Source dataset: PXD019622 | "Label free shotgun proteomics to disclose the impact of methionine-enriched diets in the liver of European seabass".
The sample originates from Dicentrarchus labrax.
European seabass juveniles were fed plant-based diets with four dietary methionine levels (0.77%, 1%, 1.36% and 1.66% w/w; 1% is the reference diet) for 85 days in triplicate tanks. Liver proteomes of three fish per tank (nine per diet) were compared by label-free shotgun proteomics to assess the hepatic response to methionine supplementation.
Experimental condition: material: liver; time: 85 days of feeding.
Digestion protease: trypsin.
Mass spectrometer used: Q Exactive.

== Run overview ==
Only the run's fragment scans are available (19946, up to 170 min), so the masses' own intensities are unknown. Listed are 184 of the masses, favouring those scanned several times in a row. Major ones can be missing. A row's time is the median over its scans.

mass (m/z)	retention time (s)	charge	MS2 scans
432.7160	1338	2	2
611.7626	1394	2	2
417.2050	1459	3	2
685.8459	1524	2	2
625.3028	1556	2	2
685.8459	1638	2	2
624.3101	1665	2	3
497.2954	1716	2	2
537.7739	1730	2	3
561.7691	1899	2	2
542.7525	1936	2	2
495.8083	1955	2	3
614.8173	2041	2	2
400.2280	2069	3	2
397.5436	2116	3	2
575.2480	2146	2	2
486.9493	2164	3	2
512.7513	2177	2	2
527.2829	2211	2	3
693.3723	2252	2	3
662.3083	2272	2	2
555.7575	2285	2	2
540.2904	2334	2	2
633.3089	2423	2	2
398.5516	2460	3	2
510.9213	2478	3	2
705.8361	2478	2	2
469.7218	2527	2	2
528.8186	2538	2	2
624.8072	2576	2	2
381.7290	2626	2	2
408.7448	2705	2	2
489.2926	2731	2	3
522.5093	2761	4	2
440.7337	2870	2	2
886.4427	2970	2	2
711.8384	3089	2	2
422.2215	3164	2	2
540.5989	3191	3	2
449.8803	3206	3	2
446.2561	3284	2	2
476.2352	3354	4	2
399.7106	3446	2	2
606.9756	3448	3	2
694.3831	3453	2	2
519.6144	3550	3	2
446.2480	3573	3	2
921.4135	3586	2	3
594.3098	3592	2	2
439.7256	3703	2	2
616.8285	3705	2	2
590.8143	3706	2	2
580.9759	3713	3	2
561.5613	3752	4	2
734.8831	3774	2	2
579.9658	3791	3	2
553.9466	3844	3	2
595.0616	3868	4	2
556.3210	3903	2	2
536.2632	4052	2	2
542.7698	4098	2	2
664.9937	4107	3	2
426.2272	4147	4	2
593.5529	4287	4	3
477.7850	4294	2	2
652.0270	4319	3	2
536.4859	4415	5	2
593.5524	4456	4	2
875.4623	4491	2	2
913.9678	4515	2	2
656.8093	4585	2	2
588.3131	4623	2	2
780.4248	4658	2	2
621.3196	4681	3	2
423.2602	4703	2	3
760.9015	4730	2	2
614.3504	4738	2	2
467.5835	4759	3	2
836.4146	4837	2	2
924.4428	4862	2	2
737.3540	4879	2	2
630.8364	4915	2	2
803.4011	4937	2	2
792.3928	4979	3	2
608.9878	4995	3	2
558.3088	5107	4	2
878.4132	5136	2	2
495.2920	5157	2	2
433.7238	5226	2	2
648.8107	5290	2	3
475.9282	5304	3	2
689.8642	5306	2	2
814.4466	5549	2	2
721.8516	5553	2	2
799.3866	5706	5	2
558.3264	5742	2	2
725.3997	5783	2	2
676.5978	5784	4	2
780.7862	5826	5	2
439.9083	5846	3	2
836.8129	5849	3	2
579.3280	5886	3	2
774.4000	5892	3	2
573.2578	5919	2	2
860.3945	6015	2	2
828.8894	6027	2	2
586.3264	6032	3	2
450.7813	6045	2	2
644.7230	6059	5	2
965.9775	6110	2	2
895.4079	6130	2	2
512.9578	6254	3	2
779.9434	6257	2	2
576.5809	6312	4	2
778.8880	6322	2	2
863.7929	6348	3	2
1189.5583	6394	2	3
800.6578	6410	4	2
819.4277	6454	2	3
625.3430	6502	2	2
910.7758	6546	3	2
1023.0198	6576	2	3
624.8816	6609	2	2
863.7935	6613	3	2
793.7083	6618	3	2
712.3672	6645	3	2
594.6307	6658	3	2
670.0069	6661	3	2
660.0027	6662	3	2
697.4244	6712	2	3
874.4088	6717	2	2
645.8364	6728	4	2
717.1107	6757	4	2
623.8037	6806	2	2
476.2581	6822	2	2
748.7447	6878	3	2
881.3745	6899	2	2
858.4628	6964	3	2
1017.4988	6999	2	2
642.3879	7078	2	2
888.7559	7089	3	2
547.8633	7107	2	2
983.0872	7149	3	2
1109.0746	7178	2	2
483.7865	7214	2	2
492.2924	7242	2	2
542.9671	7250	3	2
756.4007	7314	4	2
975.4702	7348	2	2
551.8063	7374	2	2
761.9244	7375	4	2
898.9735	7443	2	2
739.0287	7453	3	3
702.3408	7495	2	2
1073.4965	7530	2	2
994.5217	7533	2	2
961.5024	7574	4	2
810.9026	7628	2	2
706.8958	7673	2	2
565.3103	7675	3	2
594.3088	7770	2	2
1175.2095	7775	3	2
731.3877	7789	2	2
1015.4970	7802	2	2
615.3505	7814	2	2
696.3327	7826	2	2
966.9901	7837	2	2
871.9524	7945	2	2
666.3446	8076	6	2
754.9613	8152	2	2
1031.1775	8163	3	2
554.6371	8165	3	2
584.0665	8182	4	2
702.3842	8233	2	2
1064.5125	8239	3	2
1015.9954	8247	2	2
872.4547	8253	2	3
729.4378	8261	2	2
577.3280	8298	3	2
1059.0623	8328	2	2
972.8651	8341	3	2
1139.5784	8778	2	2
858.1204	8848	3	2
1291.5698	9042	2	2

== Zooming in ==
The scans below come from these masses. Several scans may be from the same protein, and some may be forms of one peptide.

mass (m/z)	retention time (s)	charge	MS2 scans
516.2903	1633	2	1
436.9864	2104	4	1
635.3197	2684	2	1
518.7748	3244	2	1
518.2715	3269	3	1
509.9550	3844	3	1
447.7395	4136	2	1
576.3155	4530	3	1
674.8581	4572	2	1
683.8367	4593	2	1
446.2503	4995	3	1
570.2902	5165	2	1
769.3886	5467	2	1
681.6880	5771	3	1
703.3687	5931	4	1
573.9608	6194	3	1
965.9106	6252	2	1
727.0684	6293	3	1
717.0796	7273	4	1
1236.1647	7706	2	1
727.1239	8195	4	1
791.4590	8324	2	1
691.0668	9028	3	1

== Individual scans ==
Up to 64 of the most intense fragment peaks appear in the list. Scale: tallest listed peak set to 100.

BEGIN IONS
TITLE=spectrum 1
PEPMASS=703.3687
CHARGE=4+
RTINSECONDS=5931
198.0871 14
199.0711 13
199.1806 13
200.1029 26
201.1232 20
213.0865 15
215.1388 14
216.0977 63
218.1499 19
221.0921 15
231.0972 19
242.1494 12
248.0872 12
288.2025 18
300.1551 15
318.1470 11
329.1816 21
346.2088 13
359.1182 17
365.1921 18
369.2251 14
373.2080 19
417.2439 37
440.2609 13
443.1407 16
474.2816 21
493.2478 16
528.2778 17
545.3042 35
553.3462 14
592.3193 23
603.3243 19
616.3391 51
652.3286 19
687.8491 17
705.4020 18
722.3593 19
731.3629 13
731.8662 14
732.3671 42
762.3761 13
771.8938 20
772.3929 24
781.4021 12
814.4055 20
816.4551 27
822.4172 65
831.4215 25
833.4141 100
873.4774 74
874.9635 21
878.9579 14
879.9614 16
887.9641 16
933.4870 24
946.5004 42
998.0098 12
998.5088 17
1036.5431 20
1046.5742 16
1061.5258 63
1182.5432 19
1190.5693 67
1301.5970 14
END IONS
Fragment assignments: 218.1499 = y2, 346.2088 = y3, 417.2439 = y4, 545.3042 = y5, 616.3391 = y6, 816.4551 = y8, 873.4774 = y9, 1036.5431 = y10, 365.1921 = b3, 493.2478 = b4, 592.3193 = b5, 705.4020 = b6, 652.3286 = b11++, 687.8491 = b12++, 731.3629 = b13++, 831.4215 = b15++, 887.9641 = b16++, 998.0098 = b18++, 822.4172 = b23+++, 201.1232 = y2-NH3, 329.1816 = y3-NH3, 528.2778 = y5-NH3, 722.3593 = b13-H2O++, 771.8938 = b14-H2O++, 878.9579 = b16-H2O++, 200.1029 = internal QA, 215.1388 = internal TL, 221.0921 = internal YG, 731.8662 = b13++ iso1, 772.3929 = b14-H2O++ iso1, 998.5088 = b18++ iso1
What it could be:
- LNHQVLGFEHQASVTLYGLSAQAQAK: almost certain

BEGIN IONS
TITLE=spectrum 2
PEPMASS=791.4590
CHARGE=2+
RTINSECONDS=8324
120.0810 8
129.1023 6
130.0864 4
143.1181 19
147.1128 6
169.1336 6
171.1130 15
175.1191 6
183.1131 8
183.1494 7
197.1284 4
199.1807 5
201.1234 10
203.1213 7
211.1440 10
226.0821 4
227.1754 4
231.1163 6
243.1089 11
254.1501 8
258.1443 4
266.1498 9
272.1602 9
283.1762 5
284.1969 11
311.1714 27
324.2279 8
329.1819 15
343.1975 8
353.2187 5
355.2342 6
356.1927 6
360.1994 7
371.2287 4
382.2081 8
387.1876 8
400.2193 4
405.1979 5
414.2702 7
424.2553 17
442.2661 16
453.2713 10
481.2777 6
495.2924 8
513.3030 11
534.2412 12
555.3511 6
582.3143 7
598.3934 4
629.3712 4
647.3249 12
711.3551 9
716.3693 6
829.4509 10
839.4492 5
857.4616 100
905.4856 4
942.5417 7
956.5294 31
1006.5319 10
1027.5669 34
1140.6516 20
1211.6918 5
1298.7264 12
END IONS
Fragment assignments: 147.1128 = y1, 405.1979 = y3, 534.2412 = y4, 647.3249 = y5, 857.4616 = y7, 956.5294 = y8, 1027.5669 = y9, 1140.6516 = y10, 1211.6918 = y11, 1298.7264 = y12, 171.1130 = b2, 284.1969 = b3, 371.2287 = b4, 442.2661 = b5, 555.3511 = b6, 129.1023 = y1-H2O, 130.0864 = y1-NH3, 258.1443 = y2-H2O, 387.1876 = y3-H2O, 839.4492 = y7-H2O, 353.2187 = b4-H2O, 424.2553 = b5-H2O, 143.1181 = a2, 414.2702 = a5, 169.1336 = internal VP-CO, 183.1131 = internal IS-H2O, 183.1494 = internal PL-CO, 197.1284 = internal VP, 199.1807 = internal II-CO, 201.1234 = internal IS, 211.1440 = internal PL, 227.1754 = internal II, 254.1501 = internal ISA-H2O, 272.1602 = internal ISA, 324.2279 = internal PLL, 343.1975 = internal SALA, 355.2342 = internal ALAV, 453.2713 = internal PLLE, 582.3143 = internal PLLEE, 711.3551 = internal PLLEEE
What it could be:
- GIISALAVPLLEEEK: almost certain

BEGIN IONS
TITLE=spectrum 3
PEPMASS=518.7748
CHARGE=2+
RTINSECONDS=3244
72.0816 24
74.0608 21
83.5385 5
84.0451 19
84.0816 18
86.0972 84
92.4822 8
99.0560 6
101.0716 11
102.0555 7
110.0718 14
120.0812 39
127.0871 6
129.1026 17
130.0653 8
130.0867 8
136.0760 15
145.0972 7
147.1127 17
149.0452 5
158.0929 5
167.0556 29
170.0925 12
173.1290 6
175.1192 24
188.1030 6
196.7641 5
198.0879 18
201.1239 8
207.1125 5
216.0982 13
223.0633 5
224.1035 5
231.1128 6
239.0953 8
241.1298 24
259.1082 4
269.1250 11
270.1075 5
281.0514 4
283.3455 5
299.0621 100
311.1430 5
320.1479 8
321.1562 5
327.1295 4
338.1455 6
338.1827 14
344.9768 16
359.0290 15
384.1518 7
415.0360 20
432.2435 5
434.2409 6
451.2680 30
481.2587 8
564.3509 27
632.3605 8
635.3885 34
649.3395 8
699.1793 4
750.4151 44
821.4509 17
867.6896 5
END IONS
Fragment assignments: 175.1192 = y1, 338.1827 = y2, 451.2680 = y3, 564.3509 = y4, 635.3885 = y5, 750.4151 = y6, 821.4509 = y7, 216.0982 = b3, 158.0929 = y1-NH3, 321.1562 = y2-NH3, 434.2409 = y3-NH3, 481.2587 = y9-H2O++, 198.0879 = b3-H2O, 269.1250 = b4-H2O, 384.1518 = b5-H2O, 188.1030 = a3, 74.0608 = imm(T), 86.0972 = imm(L/I), 136.0760 = imm(Y)
What it could be:
- GGTADALLYR: almost certain

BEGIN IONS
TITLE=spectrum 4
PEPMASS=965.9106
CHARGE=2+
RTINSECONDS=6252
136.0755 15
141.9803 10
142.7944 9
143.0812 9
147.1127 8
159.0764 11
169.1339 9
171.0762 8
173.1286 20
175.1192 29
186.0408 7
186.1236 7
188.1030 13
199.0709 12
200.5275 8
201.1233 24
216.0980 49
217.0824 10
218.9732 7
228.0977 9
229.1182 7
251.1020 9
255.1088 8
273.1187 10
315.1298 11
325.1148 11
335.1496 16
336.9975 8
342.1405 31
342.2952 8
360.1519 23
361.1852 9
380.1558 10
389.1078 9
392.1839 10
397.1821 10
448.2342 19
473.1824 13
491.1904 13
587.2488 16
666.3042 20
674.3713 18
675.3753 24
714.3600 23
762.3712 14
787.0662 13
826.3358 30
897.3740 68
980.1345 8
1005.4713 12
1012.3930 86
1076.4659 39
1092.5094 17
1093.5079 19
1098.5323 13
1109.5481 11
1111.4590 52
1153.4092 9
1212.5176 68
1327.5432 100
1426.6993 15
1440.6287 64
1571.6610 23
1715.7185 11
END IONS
Fragment assignments: 175.1192 = y1, 335.1496 = y2, 448.2342 = y3, 666.3042 = y5, 826.3358 = y6, 897.3740 = y7, 1012.3930 = y8, 1111.4590 = y9, 1212.5176 = y10, 1327.5432 = y11, 1440.6287 = y12, 1571.6610 = y13, 1715.7185 = y15, 216.0980 = b2, 273.1187 = b3, 360.1519 = b4, 491.1904 = b5, 199.0709 = b2-NH3, 255.1088 = b3-H2O, 342.1405 = b4-H2O, 473.1824 = b5-H2O, 587.2488 = b6-NH3, 188.1030 = a2, 159.0764 = internal TG, 173.1286 = internal TV-CO, 201.1233 = internal TV, 217.0824 = internal DT, 229.1182 = internal LD
What it could be:
- NTGSMLDTVDAC(cam)SMLC(cam)R: almost certain

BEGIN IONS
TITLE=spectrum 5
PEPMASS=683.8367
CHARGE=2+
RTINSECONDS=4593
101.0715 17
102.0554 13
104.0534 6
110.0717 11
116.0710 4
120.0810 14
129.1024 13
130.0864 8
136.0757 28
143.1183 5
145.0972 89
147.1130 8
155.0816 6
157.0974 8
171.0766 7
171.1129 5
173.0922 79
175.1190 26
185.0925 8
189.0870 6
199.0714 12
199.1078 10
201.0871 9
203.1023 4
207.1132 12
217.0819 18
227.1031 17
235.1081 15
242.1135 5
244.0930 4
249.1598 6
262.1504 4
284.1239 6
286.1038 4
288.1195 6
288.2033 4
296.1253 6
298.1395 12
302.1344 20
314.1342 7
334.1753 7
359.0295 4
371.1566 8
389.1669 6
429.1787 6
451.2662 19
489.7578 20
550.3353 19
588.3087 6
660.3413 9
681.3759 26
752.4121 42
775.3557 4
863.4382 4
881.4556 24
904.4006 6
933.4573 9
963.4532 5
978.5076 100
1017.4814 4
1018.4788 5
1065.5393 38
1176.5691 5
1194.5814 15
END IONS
Fragment assignments: 175.1190 = y1, 288.2033 = y2, 451.2662 = y3, 550.3353 = y4, 681.3759 = y5, 752.4121 = y6, 881.4556 = y7, 978.5076 = y8, 489.7578 = y8++, 1065.5393 = y9, 1194.5814 = y10, 173.0922 = b2, 302.1344 = b3, 389.1669 = b4, 863.4382 = y7-H2O, 1176.5691 = y10-H2O, 155.0816 = b2-H2O, 284.1239 = b3-H2O, 371.1566 = b4-H2O, 145.0972 = a2, 157.0974 = internal SP-CO, 185.0925 = internal SP, 189.0870 = internal ES-CO, 199.0714 = internal ES-H2O, 199.1078 = internal PE-CO, 201.0871 = internal AE, 217.0819 = internal ES, 227.1031 = internal PE, 288.1195 = internal AES, 296.1253 = internal ESP-H2O, 298.1395 = internal PEA, 314.1342 = internal ESP, 429.1787 = internal PEAM, 102.0554 = imm(E), 104.0534 = imm(M), 136.0757 = imm(Y)
What it could be:
- TAESPEAMVYLR: almost certain

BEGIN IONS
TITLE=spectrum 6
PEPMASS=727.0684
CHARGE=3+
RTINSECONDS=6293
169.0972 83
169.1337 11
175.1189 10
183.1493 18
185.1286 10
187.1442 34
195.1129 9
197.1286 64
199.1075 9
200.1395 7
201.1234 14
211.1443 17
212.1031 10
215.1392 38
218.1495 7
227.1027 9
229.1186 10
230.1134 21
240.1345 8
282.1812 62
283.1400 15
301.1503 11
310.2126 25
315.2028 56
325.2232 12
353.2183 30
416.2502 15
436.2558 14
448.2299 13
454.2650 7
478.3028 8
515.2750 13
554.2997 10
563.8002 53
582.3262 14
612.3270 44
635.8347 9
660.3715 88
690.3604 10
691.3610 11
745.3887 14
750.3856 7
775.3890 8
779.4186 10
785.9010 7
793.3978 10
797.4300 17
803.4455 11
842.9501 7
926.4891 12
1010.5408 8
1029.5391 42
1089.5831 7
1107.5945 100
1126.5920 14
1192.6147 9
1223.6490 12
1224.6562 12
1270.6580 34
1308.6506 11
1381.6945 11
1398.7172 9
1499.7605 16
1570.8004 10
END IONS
Fragment assignments: 218.1495 = y2, 315.2028 = y3, 416.2502 = y4, 660.3715 = y6, 797.4300 = y7, 1010.5408 = y9, 1107.5945 = y10, 554.2997 = y10++, 1270.6580 = y11, 635.8347 = y11++, 1398.7172 = y12, 1499.7605 = y13, 750.3856 = y13++, 1570.8004 = y14, 785.9010 = y14++, 926.4891 = y17++, 215.1392 = b2, 200.1395 = y2-H2O, 201.1234 = y2-NH3, 779.4186 = y7-H2O, 1089.5831 = y10-H2O, 1381.6945 = y12-NH3, 197.1286 = b2-H2O, 310.2126 = b3-H2O, 478.3028 = b5-H2O, 187.1442 = a2, 169.0972 = internal PA, 183.1493 = internal IP-CO, 185.1286 = internal AL, 199.1075 = internal TP, 211.1443 = internal IP, 212.1031 = internal PN, 230.1134 = internal TQ, 282.1812 = internal IPA, 283.1400 = internal ATQ-H2O, 301.1503 = internal ATQ, 353.2183 = internal PALA, 448.2299 = internal PNVH, 454.2650 = internal PALAT, 582.3262 = internal PALATQ
What it could be:
- ITIPALATQYPNVHPFTPAK: almost certain

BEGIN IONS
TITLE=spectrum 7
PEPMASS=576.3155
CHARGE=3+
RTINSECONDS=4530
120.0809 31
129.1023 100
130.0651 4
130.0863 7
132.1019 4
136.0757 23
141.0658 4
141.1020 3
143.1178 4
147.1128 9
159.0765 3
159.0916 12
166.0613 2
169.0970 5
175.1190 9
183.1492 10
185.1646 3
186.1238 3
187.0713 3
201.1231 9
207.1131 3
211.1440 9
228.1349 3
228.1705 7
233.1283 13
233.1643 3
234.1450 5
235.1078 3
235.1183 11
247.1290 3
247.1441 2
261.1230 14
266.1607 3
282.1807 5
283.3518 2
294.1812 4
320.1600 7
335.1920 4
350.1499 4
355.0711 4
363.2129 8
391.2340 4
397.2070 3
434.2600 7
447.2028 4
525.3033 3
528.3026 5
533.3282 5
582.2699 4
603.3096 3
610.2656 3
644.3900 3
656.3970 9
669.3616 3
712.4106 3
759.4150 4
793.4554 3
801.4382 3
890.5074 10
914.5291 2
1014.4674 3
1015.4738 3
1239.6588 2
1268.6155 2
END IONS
Fragment assignments: 132.1019 = y1, 247.1290 = y2, 528.3026 = y5, 656.3970 = y6, 793.4554 = y7, 890.5074 = y8, 1239.6588 = y10, 228.1705 = b2, 391.2340 = b3, 211.1440 = b2-NH3, 136.0757 = imm(Y), 159.0916 = imm(W)
What it could be:
- VKYPYWPHKPIADL: almost certain

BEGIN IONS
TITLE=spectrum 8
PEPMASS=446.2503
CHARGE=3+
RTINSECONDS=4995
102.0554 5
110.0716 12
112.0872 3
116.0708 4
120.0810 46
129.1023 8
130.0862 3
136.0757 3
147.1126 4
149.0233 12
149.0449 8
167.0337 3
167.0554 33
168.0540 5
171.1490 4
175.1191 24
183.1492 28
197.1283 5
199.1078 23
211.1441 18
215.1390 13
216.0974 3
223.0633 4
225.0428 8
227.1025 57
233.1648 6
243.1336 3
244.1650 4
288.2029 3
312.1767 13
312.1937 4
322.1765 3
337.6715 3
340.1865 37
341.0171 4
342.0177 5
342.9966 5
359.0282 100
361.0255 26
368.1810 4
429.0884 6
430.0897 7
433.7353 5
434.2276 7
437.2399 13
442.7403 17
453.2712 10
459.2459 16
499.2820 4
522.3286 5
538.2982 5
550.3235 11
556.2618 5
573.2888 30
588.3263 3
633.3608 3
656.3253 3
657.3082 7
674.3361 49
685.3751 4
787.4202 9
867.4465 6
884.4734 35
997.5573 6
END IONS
Fragment assignments: 175.1191 = y1, 312.1767 = y2, 459.2459 = y3, 573.2888 = y4, 674.3361 = y5, 337.6715 = y5++, 787.4202 = y6, 884.4734 = y7, 442.7403 = y7++, 997.5573 = y8, 499.2820 = y8++, 211.1441 = b2, 340.1865 = b3, 453.2712 = b4, 550.3235 = b5, 556.2618 = y4-NH3, 656.3253 = y5-H2O, 657.3082 = y5-NH3, 867.4465 = y7-NH3, 433.7353 = y7-H2O++, 434.2276 = y7-NH3++, 322.1765 = b3-H2O, 183.1492 = a2, 312.1937 = a3, 522.3286 = a5, 197.1283 = internal IT-H2O, 199.1078 = internal PE-CO, 215.1390 = internal IT, 216.0974 = internal TN, 227.1025 = internal PE, 243.1336 = internal EL, 437.2399 = internal PELP, 102.0554 = imm(E), 110.0716 = imm(H), 112.0872 = imm(R-NH3), 120.0810 = imm(F)
What it could be:
- LPELPITNFHR: almost certain

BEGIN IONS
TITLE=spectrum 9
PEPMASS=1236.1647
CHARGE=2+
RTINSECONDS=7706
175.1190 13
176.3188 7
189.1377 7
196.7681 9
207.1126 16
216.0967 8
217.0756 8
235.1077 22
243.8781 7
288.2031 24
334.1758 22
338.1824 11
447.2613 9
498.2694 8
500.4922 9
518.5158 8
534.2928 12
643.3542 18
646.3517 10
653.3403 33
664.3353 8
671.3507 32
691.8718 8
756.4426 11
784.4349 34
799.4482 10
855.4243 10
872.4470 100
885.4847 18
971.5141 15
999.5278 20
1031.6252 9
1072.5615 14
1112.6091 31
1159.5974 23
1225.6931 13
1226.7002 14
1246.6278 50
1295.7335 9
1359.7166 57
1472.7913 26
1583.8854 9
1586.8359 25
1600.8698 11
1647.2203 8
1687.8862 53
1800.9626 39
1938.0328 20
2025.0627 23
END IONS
Fragment assignments: 175.1190 = y1, 288.2031 = y2, 646.3517 = y5, 872.4470 = y7, 971.5141 = y8, 1072.5615 = y9, 1159.5974 = y10, 1246.6278 = y11, 1359.7166 = y12, 1472.7913 = y13, 1586.8359 = y14, 1687.8862 = y15, 1800.9626 = y16, 1938.0328 = y17, 2025.0627 = y18, 235.1077 = b2, 334.1758 = b3, 447.2613 = b4, 534.2928 = b5, 671.3507 = b6, 784.4349 = b7, 885.4847 = b8, 999.5278 = b9, 1112.6091 = b10, 1225.6931 = b11, 855.4243 = y7-NH3, 653.3403 = b6-H2O, 691.8718 = b13-NH3++, 207.1126 = a2, 643.3542 = a6, 756.4426 = a7, 216.0967 = internal TN, 338.1824 = internal ISH, 1226.7002 = b11 iso1
What it could be:
- SFVISHITNILSSTVPETQELR: almost certain

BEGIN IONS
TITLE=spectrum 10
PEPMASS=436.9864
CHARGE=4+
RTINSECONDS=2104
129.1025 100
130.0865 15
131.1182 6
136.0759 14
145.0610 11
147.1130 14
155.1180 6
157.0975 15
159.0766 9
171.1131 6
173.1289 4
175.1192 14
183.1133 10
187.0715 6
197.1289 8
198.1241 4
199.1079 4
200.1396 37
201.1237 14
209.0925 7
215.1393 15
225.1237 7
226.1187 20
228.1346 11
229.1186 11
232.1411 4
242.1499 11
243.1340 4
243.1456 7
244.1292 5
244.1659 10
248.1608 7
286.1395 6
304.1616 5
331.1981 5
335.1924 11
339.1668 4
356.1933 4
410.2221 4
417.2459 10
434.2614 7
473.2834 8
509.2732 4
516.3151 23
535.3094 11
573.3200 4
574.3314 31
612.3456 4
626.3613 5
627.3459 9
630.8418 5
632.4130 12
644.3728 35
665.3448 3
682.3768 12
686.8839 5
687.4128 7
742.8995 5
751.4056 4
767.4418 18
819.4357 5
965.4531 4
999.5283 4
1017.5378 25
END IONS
Fragment assignments: 147.1130 = y1, 248.1608 = y2, 335.1924 = y3, 434.2614 = y4, 535.3094 = y5, 682.3768 = y6, 819.4357 = y7, 410.2221 = y7++, 1017.5378 = y9, 509.2732 = y9++, 573.3200 = y10++, 686.8839 = y12++, 751.4056 = y13++, 145.0610 = b2, 244.1292 = b3, 129.1025 = y1-H2O, 130.0865 = y1-NH3, 665.3448 = y6-NH3, 999.5283 = y9-H2O, 226.1187 = b3-H2O, 286.1395 = internal GVE
What it could be:
- SGVELNKPTHFTVSTK: almost certain

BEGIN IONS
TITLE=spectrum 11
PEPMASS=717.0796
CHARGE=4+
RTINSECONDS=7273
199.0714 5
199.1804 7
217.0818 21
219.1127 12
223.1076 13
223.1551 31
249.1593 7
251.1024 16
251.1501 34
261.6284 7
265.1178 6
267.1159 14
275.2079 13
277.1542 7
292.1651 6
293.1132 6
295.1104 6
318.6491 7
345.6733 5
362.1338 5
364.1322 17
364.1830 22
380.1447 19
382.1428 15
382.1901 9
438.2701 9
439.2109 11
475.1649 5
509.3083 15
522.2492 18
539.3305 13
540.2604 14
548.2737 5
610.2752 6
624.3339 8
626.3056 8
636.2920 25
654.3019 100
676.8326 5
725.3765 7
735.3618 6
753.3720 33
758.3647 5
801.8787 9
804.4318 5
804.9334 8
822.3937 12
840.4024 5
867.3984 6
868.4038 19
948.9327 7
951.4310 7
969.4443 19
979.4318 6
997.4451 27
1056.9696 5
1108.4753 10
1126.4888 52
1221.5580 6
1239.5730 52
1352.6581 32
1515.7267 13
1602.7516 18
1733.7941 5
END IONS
Fragment assignments: 275.2079 = y2, 438.2701 = y3, 509.3083 = y4, 624.3339 = y5, 868.4038 = y7, 997.4451 = y8, 1126.4888 = y9, 1239.5730 = y10, 1352.6581 = y11, 676.8326 = y11++, 1515.7267 = y12, 758.3647 = y12++, 1602.7516 = y13, 801.8787 = y13++, 1733.7941 = y14, 867.3984 = y14++, 948.9327 = y15++, 251.1501 = b2, 382.1901 = b3, 439.2109 = b4, 540.2604 = b5, 654.3019 = b6, 753.3720 = b7, 840.4024 = b8, 969.4443 = b9, 1056.9696 = b18++, 979.4318 = y8-H2O, 1108.4753 = y9-H2O, 1221.5580 = y10-H2O, 364.1830 = b3-H2O, 522.2492 = b5-H2O, 261.6284 = b5-H2O++, 636.2920 = b6-H2O, 318.6491 = b6-H2O++, 735.3618 = b7-H2O, 822.3937 = b8-H2O, 951.4310 = b9-H2O, 223.1551 = a2, 626.3056 = a6, 725.3765 = a7, 199.0714 = internal SE-H2O, 217.0818 = internal SE, 223.1076 = internal SY-CO, 249.1593 = internal YL-CO, 251.1024 = internal SY, 265.1178 = internal EY-CO, 267.1159 = internal YM-CO, 277.1542 = internal YL, 292.1651 = internal YK, 293.1132 = internal EY, 295.1104 = internal YM, 362.1338 = internal SEY-H2O, 364.1322 = internal YMS-H2O, 380.1447 = internal SEY, 382.1428 = internal YMS
What it could be:
- HIMGTNVSEYMSYLLEEDEDAYKK: almost certain

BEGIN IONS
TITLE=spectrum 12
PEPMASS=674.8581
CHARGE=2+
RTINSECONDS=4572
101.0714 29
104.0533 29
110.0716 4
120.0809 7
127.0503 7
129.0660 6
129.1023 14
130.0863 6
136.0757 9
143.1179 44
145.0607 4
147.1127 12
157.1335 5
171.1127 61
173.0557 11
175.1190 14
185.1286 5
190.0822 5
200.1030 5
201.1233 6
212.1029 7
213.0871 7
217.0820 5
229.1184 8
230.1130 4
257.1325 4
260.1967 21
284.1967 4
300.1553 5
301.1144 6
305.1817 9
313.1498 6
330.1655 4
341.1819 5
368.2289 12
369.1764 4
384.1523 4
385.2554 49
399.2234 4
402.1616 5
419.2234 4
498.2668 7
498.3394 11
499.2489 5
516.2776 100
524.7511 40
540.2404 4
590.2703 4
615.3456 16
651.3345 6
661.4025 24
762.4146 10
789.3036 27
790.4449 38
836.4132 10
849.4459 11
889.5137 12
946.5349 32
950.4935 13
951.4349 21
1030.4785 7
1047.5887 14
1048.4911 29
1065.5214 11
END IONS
Fragment assignments: 147.1127 = y1, 305.1817 = y3, 419.2234 = y4, 516.2776 = y5, 615.3456 = y6, 762.4146 = y7, 849.4459 = y8, 950.4935 = y9, 1065.5214 = y10, 171.1127 = b2, 284.1967 = b3, 399.2234 = b4, 129.1023 = y1-H2O, 130.0863 = y1-NH3, 498.2668 = y5-H2O, 499.2489 = y5-NH3, 1048.4911 = y10-NH3, 524.7511 = y10-NH3++, 143.1179 = a2, 157.1335 = internal AL-CO, 185.1286 = internal AL, 201.1233 = internal LD-CO, 212.1029 = internal PN, 217.0820 = internal DT, 229.1184 = internal LD, 300.1553 = internal ALD, 313.1498 = internal PNT, 330.1655 = internal LDT, 120.0809 = imm(F)
What it could be:
- VALDTSFVPNTGK: almost certain

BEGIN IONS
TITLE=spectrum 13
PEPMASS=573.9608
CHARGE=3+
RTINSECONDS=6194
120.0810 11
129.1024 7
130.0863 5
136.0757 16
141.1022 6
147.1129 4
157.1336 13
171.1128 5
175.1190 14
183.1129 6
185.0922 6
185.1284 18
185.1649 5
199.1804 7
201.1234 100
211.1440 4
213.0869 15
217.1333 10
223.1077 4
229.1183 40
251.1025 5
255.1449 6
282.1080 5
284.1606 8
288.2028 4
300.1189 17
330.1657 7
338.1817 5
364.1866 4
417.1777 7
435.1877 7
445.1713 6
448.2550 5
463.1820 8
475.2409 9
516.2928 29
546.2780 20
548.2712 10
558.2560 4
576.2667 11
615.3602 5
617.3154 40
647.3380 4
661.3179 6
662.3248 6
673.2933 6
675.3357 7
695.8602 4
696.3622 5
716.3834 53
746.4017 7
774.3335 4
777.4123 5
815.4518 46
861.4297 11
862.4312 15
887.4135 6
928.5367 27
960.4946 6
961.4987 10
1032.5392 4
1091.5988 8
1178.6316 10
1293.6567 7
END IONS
Fragment assignments: 175.1190 = y1, 338.1817 = y2, 475.2409 = y3, 546.2780 = y4, 617.3154 = y5, 716.3834 = y6, 815.4518 = y7, 928.5367 = y8, 1091.5988 = y9, 1178.6316 = y10, 1293.6567 = y11, 647.3380 = y11++, 695.8602 = y12++, 229.1183 = b2, 330.1657 = b3, 774.3335 = b7-H2O, 887.4135 = b8-H2O, 201.1234 = a2, 171.1128 = internal VA, 185.0922 = internal PD-CO, 213.0869 = internal PD, 223.1077 = internal SY-CO, 251.1025 = internal SY, 282.1080 = internal PDS-H2O, 300.1189 = internal PDS, 364.1866 = internal SYL, 463.1820 = internal PDSY, 576.2667 = internal PDSYL, 675.3357 = internal PDSYLV, 136.0757 = imm(Y), 696.3622 = y12++ iso1
What it could be:
- DLTPDSYLVVAAHYR: almost certain

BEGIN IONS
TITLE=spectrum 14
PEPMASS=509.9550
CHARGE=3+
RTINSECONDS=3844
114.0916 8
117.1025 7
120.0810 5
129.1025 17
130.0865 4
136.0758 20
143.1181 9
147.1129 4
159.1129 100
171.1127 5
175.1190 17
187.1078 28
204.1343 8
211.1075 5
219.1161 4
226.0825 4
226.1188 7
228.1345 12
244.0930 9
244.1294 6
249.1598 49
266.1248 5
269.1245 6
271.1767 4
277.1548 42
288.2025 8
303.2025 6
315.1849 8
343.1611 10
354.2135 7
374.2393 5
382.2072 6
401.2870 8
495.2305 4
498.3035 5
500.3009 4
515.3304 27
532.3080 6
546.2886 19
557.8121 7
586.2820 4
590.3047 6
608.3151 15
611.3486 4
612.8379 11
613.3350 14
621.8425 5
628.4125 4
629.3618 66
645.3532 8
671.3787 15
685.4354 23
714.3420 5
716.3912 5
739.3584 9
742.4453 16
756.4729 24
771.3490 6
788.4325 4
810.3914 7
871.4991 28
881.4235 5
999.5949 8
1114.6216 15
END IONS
Fragment assignments: 175.1190 = y1, 288.2025 = y2, 401.2870 = y3, 515.3304 = y4, 628.4125 = y5, 685.4354 = y6, 756.4729 = y7, 871.4991 = y8, 999.5949 = y9, 500.3009 = y9++, 1114.6216 = y10, 557.8121 = y10++, 621.8425 = y11++, 671.3787 = y12++, 187.1078 = b2, 271.1767 = y2-NH3, 498.3035 = y4-NH3, 612.8379 = y11-H2O++, 613.3350 = y11-NH3++, 159.1129 = a2, 143.1181 = internal GL-CO, 171.1127 = internal GL, 228.1345 = internal VQ, 244.0930 = internal QD, 244.1294 = internal DK, 343.1611 = internal VQD
What it could be:
- SVVQDKDAGLNLLR: almost certain

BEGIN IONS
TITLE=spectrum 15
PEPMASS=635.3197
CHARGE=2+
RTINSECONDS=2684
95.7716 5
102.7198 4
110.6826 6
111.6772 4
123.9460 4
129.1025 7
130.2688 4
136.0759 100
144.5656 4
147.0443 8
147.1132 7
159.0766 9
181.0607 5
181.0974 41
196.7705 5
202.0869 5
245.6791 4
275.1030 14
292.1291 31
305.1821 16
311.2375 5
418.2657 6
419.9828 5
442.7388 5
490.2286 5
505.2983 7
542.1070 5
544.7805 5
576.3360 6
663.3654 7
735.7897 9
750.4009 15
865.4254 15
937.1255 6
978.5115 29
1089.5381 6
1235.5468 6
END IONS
Fragment assignments: 147.1132 = y1, 305.1821 = y3, 418.2657 = y4, 505.2983 = y5, 576.3360 = y6, 663.3654 = y7, 750.4009 = y8, 865.4254 = y9, 978.5115 = y10, 292.1291 = b2, 129.1025 = y1-H2O, 1089.5381 = y11-NH3, 544.7805 = y11-H2O++, 275.1030 = b2-NH3, 159.0766 = internal SA, 136.0759 = imm(Y)
What it could be:
- YQLDSSASISAK: almost certain

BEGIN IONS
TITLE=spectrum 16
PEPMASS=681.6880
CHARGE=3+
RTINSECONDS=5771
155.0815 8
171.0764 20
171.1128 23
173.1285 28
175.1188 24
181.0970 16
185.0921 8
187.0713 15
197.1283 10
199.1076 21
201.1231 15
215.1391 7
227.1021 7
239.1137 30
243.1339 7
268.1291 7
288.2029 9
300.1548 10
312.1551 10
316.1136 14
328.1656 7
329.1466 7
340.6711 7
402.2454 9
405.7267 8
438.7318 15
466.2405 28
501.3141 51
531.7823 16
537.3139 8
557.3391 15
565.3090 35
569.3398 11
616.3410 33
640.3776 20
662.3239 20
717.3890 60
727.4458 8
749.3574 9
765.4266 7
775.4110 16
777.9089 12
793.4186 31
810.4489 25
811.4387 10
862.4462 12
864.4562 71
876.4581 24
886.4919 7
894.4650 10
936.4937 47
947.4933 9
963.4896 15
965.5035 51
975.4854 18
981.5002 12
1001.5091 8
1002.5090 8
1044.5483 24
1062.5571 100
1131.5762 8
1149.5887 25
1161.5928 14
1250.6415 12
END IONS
Fragment assignments: 175.1188 = y1, 288.2029 = y2, 402.2454 = y3, 501.3141 = y4, 616.3410 = y5, 717.3890 = y6, 864.4562 = y7, 965.5035 = y8, 1062.5571 = y9, 531.7823 = y9++, 1149.5887 = y10, 1250.6415 = y11, 239.1137 = b2, 466.2405 = b4, 565.3090 = b5, 340.6711 = b6++, 793.4186 = b7, 894.4650 = b8, 981.5002 = b9, 947.4933 = y8-H2O, 1044.5483 = y9-H2O, 1131.5762 = y10-H2O, 662.3239 = b6-H2O, 775.4110 = b7-H2O, 876.4581 = b8-H2O, 438.7318 = b8-H2O++, 963.4896 = b9-H2O, 1161.5928 = b11-H2O, 537.3139 = a5, 765.4266 = a7, 171.1128 = internal PT-CO, 181.0970 = internal PT-H2O, 185.0921 = internal SP, 197.1283 = internal TL-H2O, 199.1076 = internal PT, 215.1391 = internal TL, 329.1466 = internal NVD
What it could be:
- HTLNVDITSPTFTDVNLR: almost certain

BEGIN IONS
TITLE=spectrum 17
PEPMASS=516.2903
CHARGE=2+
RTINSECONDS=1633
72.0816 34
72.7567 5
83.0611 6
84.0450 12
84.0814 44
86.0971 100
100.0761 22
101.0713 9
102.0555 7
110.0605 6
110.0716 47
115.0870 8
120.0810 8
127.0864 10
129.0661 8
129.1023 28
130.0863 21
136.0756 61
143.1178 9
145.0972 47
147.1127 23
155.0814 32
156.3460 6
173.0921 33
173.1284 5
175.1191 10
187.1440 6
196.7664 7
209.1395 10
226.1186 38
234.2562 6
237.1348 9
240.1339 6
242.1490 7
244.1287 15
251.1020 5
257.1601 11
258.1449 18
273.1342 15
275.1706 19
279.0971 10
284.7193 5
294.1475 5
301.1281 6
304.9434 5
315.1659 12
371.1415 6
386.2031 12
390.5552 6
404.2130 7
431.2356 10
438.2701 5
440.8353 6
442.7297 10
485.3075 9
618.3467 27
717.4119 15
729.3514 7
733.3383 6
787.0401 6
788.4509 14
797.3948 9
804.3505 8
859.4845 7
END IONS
Fragment assignments: 147.1127 = y1, 275.1706 = y2, 404.2130 = y3, 618.3467 = y5, 717.4119 = y6, 788.4509 = y7, 859.4845 = y8, 173.0921 = b2, 244.1287 = b3, 315.1659 = b4, 129.1023 = y1-H2O, 130.0863 = y1-NH3, 257.1601 = y2-H2O, 258.1449 = y2-NH3, 386.2031 = y3-H2O, 155.0814 = b2-H2O, 226.1186 = b3-H2O, 145.0972 = a2, 242.1490 = internal AAV, 72.0816 = imm(V), 84.0450 = imm(E-H2O), 84.0814 = imm(K-NH3), 86.0971 = imm(L/I), 101.0713 = imm(Q), 102.0555 = imm(E)
What it could be:
- ATAAVTLEQK: almost certain

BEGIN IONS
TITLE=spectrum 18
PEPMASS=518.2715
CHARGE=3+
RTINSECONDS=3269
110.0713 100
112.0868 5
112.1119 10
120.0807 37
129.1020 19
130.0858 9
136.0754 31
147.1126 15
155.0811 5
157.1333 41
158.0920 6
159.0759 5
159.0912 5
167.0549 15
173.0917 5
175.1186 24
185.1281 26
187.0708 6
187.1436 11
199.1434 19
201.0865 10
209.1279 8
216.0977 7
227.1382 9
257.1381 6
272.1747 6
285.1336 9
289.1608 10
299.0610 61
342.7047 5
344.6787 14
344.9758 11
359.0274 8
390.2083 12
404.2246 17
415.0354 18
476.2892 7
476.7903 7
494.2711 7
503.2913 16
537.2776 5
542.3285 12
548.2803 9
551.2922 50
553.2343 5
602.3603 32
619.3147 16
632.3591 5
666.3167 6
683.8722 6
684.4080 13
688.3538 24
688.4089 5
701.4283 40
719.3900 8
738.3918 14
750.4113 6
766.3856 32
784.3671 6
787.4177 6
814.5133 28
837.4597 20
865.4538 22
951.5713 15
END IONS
Fragment assignments: 175.1186 = y1, 404.2246 = y3, 551.2922 = y4, 688.3538 = y5, 344.6787 = y5++, 787.4177 = y6, 548.2803 = b4, 619.3147 = b5, 766.3856 = b6, 865.4538 = b7, 158.0920 = y1-NH3, 738.3918 = a6, 837.4597 = a7, 110.0713 = imm(H), 112.0868 = imm(R-NH3), 120.0807 = imm(F), 136.0754 = imm(Y)
What it could be:
- IRDYAFVHFTQR: almost certain
Apparently also in the isolation window: LAEASQHLVVLTGGR, charge 3, m/z 517.62; its peaks: 185.1281 = b2, 289.1608 = y3, 390.2083 = y4, 503.2913 = y5, 602.3603 = y6, 701.4283 = y7, 814.5133 = y8, 951.5713 = y9

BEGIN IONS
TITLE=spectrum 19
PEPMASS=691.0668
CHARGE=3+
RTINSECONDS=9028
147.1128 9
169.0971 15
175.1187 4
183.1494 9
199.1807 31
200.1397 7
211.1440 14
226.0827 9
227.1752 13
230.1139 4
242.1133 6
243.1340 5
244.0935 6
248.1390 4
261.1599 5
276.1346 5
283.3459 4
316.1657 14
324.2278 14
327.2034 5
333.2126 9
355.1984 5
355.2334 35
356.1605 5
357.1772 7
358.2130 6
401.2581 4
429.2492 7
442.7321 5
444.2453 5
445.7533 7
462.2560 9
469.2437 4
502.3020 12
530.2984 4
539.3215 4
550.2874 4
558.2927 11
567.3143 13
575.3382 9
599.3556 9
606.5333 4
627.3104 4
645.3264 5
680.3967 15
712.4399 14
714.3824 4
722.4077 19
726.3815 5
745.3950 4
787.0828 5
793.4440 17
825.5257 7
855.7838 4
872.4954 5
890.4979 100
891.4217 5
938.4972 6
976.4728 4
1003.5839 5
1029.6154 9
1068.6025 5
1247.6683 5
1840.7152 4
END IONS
Fragment assignments: 147.1128 = y1, 333.2126 = y3, 462.2560 = y4, 575.3382 = y5, 722.4077 = y6, 793.4440 = y7, 890.4979 = y8, 445.7533 = y8++, 1003.5839 = y9, 227.1752 = b2, 355.2334 = b3, 502.3020 = b4, 599.3556 = b5, 712.4399 = b6, 825.5257 = b7, 1068.6025 = b9, 444.2453 = y4-H2O, 872.4954 = y8-H2O, 199.1807 = a2, 169.0971 = internal PA, 183.1494 = internal PL-CO, 211.1440 = internal PL, 226.0827 = internal EN-H2O, 243.1340 = internal IE, 244.0935 = internal EN, 248.1390 = internal QF-CO, 261.1599 = internal FL, 276.1346 = internal QF, 316.1657 = internal PAF, 324.2278 = internal PLI, 357.1772 = internal IEN, 358.2130 = internal FPL, 429.2492 = internal LPAF, 558.2927 = internal PAFLE, 567.3143 = internal PLIEN, 645.3264 = internal PAFLES, 680.3967 = internal PLIENL
What it could be:
- IIQFPLIENLPAFLESVK: almost certain

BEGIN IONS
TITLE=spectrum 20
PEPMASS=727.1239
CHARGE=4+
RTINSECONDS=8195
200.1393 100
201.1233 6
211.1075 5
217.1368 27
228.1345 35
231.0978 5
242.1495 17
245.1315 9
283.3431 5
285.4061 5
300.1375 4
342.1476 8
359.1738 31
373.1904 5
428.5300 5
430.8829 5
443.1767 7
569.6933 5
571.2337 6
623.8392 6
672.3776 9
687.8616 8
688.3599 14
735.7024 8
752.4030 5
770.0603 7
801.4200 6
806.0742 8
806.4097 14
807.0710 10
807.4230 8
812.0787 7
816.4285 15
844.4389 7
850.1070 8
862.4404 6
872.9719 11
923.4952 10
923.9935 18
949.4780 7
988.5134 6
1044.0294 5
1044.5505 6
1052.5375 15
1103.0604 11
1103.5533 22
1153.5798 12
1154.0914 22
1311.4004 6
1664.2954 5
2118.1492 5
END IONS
Fragment assignments: 687.8616 = y12++, 816.4285 = y14++, 872.9719 = y15++, 923.4952 = y16++, 1052.5375 = y18++, 1103.0604 = y19++, 1153.5798 = y20++, 812.0787 = y21+++, 228.1345 = b2, 359.1738 = b3, 807.4230 = y14-H2O++, 1044.0294 = y18-NH3++, 211.1075 = b2-NH3, 342.1476 = b3-NH3, 200.1393 = a2, 201.1233 = internal SL, 217.1368 = internal LM-CO, 231.0978 = internal TE, 242.1495 = internal LQ, 245.1315 = internal LM, 373.1904 = internal MLQ, 923.9935 = y16++ iso1, 1103.5533 = y19++ iso1, 1154.0914 = y20++ iso1
What it could be:
- NLMLQTTEETIEKEFNSLRPGAVER: highly likely

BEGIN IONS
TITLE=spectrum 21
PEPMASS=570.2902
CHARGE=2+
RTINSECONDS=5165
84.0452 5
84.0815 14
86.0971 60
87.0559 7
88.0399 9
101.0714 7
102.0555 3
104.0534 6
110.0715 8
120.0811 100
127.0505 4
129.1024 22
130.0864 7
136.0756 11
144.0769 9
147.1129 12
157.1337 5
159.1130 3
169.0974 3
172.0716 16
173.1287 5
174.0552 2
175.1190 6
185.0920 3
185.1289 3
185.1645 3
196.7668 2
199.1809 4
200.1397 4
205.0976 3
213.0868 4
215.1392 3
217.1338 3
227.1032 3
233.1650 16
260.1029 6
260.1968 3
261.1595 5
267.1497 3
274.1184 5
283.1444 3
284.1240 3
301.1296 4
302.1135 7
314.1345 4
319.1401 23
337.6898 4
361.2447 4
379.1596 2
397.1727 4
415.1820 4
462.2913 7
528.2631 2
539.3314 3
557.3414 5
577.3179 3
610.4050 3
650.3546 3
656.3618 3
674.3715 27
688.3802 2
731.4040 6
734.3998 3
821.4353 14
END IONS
Fragment assignments: 147.1129 = y1, 260.1968 = y2, 361.2447 = y3, 462.2913 = y4, 577.3179 = y5, 674.3715 = y6, 337.6898 = y6++, 821.4353 = y7, 172.0716 = b2, 319.1401 = b3, 129.1024 = y1-H2O, 130.0864 = y1-NH3, 656.3618 = y6-H2O, 301.1296 = b3-H2O, 302.1135 = b3-NH3, 87.0559 = a1, 144.0769 = a2, 185.0920 = internal PD-CO, 205.0976 = internal GF, 213.0868 = internal PD, 215.1392 = internal TL, 314.1345 = internal PDT, 415.1820 = internal PDTT, 528.2631 = internal PDTTL, 84.0815 = imm(K-NH3), 86.0971 = imm(L/I), 88.0399 = imm(D), 120.0811 = imm(F)
What it could be:
- NGFFPDTTLK: almost certain

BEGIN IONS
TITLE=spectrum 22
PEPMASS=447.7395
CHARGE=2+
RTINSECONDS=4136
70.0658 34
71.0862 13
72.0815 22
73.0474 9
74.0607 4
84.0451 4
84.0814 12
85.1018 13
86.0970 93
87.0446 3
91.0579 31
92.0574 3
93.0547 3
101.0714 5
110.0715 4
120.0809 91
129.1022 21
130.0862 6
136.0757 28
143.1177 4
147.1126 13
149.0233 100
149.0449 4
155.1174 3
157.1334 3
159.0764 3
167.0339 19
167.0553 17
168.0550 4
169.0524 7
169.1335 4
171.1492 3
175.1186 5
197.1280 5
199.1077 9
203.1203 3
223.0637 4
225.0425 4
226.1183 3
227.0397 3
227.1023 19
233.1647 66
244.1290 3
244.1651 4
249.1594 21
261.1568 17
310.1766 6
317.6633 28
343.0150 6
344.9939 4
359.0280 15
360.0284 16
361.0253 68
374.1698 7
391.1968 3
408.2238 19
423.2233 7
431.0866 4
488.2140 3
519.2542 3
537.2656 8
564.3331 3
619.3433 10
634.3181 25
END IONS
Fragment assignments: 147.1126 = y1, 408.2238 = y3, 537.2656 = y4, 317.6633 = y5++, 391.1968 = y6++, 261.1568 = b2, 634.3181 = b5, 129.1022 = y1-H2O, 130.0862 = y1-NH3, 244.1290 = y2-NH3, 519.2542 = y4-H2O, 233.1647 = a2, 199.1077 = internal PE-CO, 227.1023 = internal PE, 374.1698 = internal FPE, 488.2140 = internal PEFN, 70.0658 = imm(P), 84.0451 = imm(E-H2O), 84.0814 = imm(K-NH3), 86.0970 = imm(L/I), 120.0809 = imm(F)
What it could be:
- LFPEFNK: almost certain

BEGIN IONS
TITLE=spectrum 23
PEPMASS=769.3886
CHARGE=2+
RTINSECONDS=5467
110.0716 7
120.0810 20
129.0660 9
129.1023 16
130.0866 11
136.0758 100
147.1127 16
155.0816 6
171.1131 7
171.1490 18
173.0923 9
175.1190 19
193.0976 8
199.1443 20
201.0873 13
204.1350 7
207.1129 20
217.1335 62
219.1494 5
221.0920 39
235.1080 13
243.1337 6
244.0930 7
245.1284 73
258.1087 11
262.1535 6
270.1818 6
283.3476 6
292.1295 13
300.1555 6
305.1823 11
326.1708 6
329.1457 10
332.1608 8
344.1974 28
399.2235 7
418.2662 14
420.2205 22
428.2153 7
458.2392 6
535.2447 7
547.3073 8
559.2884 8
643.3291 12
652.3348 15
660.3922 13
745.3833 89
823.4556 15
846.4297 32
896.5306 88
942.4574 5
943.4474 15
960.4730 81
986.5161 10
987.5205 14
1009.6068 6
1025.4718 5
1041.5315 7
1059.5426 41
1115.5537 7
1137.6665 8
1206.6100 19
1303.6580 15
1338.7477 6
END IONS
Fragment assignments: 175.1190 = y1, 262.1535 = y2, 420.2205 = y4, 535.2447 = y5, 745.3833 = y7, 846.4297 = y8, 960.4730 = y9, 1059.5426 = y10, 1206.6100 = y11, 1303.6580 = y12, 652.3348 = y12++, 235.1080 = b2, 332.1608 = b3, 942.4574 = y9-H2O, 943.4474 = y9-NH3, 1041.5315 = y10-H2O, 643.3291 = y12-H2O++, 207.1129 = a2, 217.1335 = internal PF-CO, 245.1284 = internal PF, 326.1708 = internal PLD, 344.1974 = internal PFV, 458.2392 = internal PFVN, 559.2884 = internal PFVNT, 120.0810 = imm(F), 136.0758 = imm(Y)
What it could be:
- AYPFVNTPLDSASR: almost certain
Apparently also in the isolation window: VVAEQIPQLVQGVR, charge 2, m/z 768.45; its peaks: 199.1443 = b2, 270.1818 = b3, 399.2235 = b4, 896.5306 = y8, 1137.6665 = y10

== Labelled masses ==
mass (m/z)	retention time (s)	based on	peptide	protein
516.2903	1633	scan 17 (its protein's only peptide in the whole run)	ATAAVTLEQK	Translocated promoter region a, nuclear basket protein (A0A8P4GGC1) (rests on one peptide)
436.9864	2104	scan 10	SGVELNKPTHFTVSTK	Calponin-homology (CH) domain-containing protein (A0A8C4I1L6)
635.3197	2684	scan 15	YQLDSSASISAK	Non-selective voltage-gated ion channel VDAC2 (A0A8P4KNI7)
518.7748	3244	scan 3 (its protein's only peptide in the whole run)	GGTADALLYR	Cytochrome c oxidase subunit 7A2, mitochondrial (A0A8C4I9K4) (rests on one peptide)
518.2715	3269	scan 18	IRDYAFVHFTQR	a1cf
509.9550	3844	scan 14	SVVQDKDAGLNLLR	apobb.1
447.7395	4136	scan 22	LFPEFNK	ctsa
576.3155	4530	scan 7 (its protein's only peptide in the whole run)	VKYPYWPHKPIADL	ATP synthase subunit d, mitochondrial (A0A8C4GH83) (rests on one peptide)
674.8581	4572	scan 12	VALDTSFVPNTGK	Non-selective voltage-gated ion channel VDAC3 (A0A8P4JWA1)
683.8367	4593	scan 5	TAESPEAMVYLR	apobb.1
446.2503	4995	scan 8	LPELPITNFHR	Calponin-homology (CH) domain-containing protein (A0A8C4I1L6)
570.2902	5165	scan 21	NGFFPDTTLK	apobb.1
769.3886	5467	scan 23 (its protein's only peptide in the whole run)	AYPFVNTPLDSASR	tfr2 (rests on one peptide)
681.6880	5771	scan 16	HTLNVDITSPTFTDVNLR	apobb.1
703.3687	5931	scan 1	LNHQVLGFEHQASVTLYGLSAQAQAK	apobb.1
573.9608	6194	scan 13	DLTPDSYLVVAAHYR	Growth arrest-specific 2a (A0A8P4KTK0)
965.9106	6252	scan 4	NTGSMLDTVDAC(cam)SMLC(cam)R	ttc38
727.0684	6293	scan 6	ITIPALATQYPNVHPFTPAK	a1cf
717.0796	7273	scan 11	HIMGTNVSEYMSYLLEEDEDAYKK	Large ribosomal subunit protein uL18 (A0A8C4EIU4)
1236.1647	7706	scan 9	SFVISHITNILSSTVPETQELR	apobb.1
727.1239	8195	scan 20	NLMLQTTEETIEKEFNSLRPGAVER	a1cf
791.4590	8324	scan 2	GIISALAVPLLEEEK	apobb.1
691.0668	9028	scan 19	IIQFPLIENLPAFLESVK	apobb.1

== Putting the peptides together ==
- Scans 1, 2, 5, 9, 14, 16, 19 and 21: 8 peptides of Vitellogenin domain-containing protein (apobb.1, A0A8C4GX89). These scans cover residues 147-161, 302-315, 574-595, 677-686, 740-751, 1938-1955, 2656-2681 and 3418-3435 of its 3807 residues.
- Scans 6, 18 and 20: 3 peptides of APOBEC1 complementation factor (a1cf, A0A8C4F0L1). These scans cover residues 262-286, 290-301 and 524-543 of its 634 residues.
- Scans 8 and 10: 2 peptides of Calponin-homology (CH) domain-containing protein (A0A8C4I1L6). These scans cover residues 180-190 and 887-902 of its 2552 residues.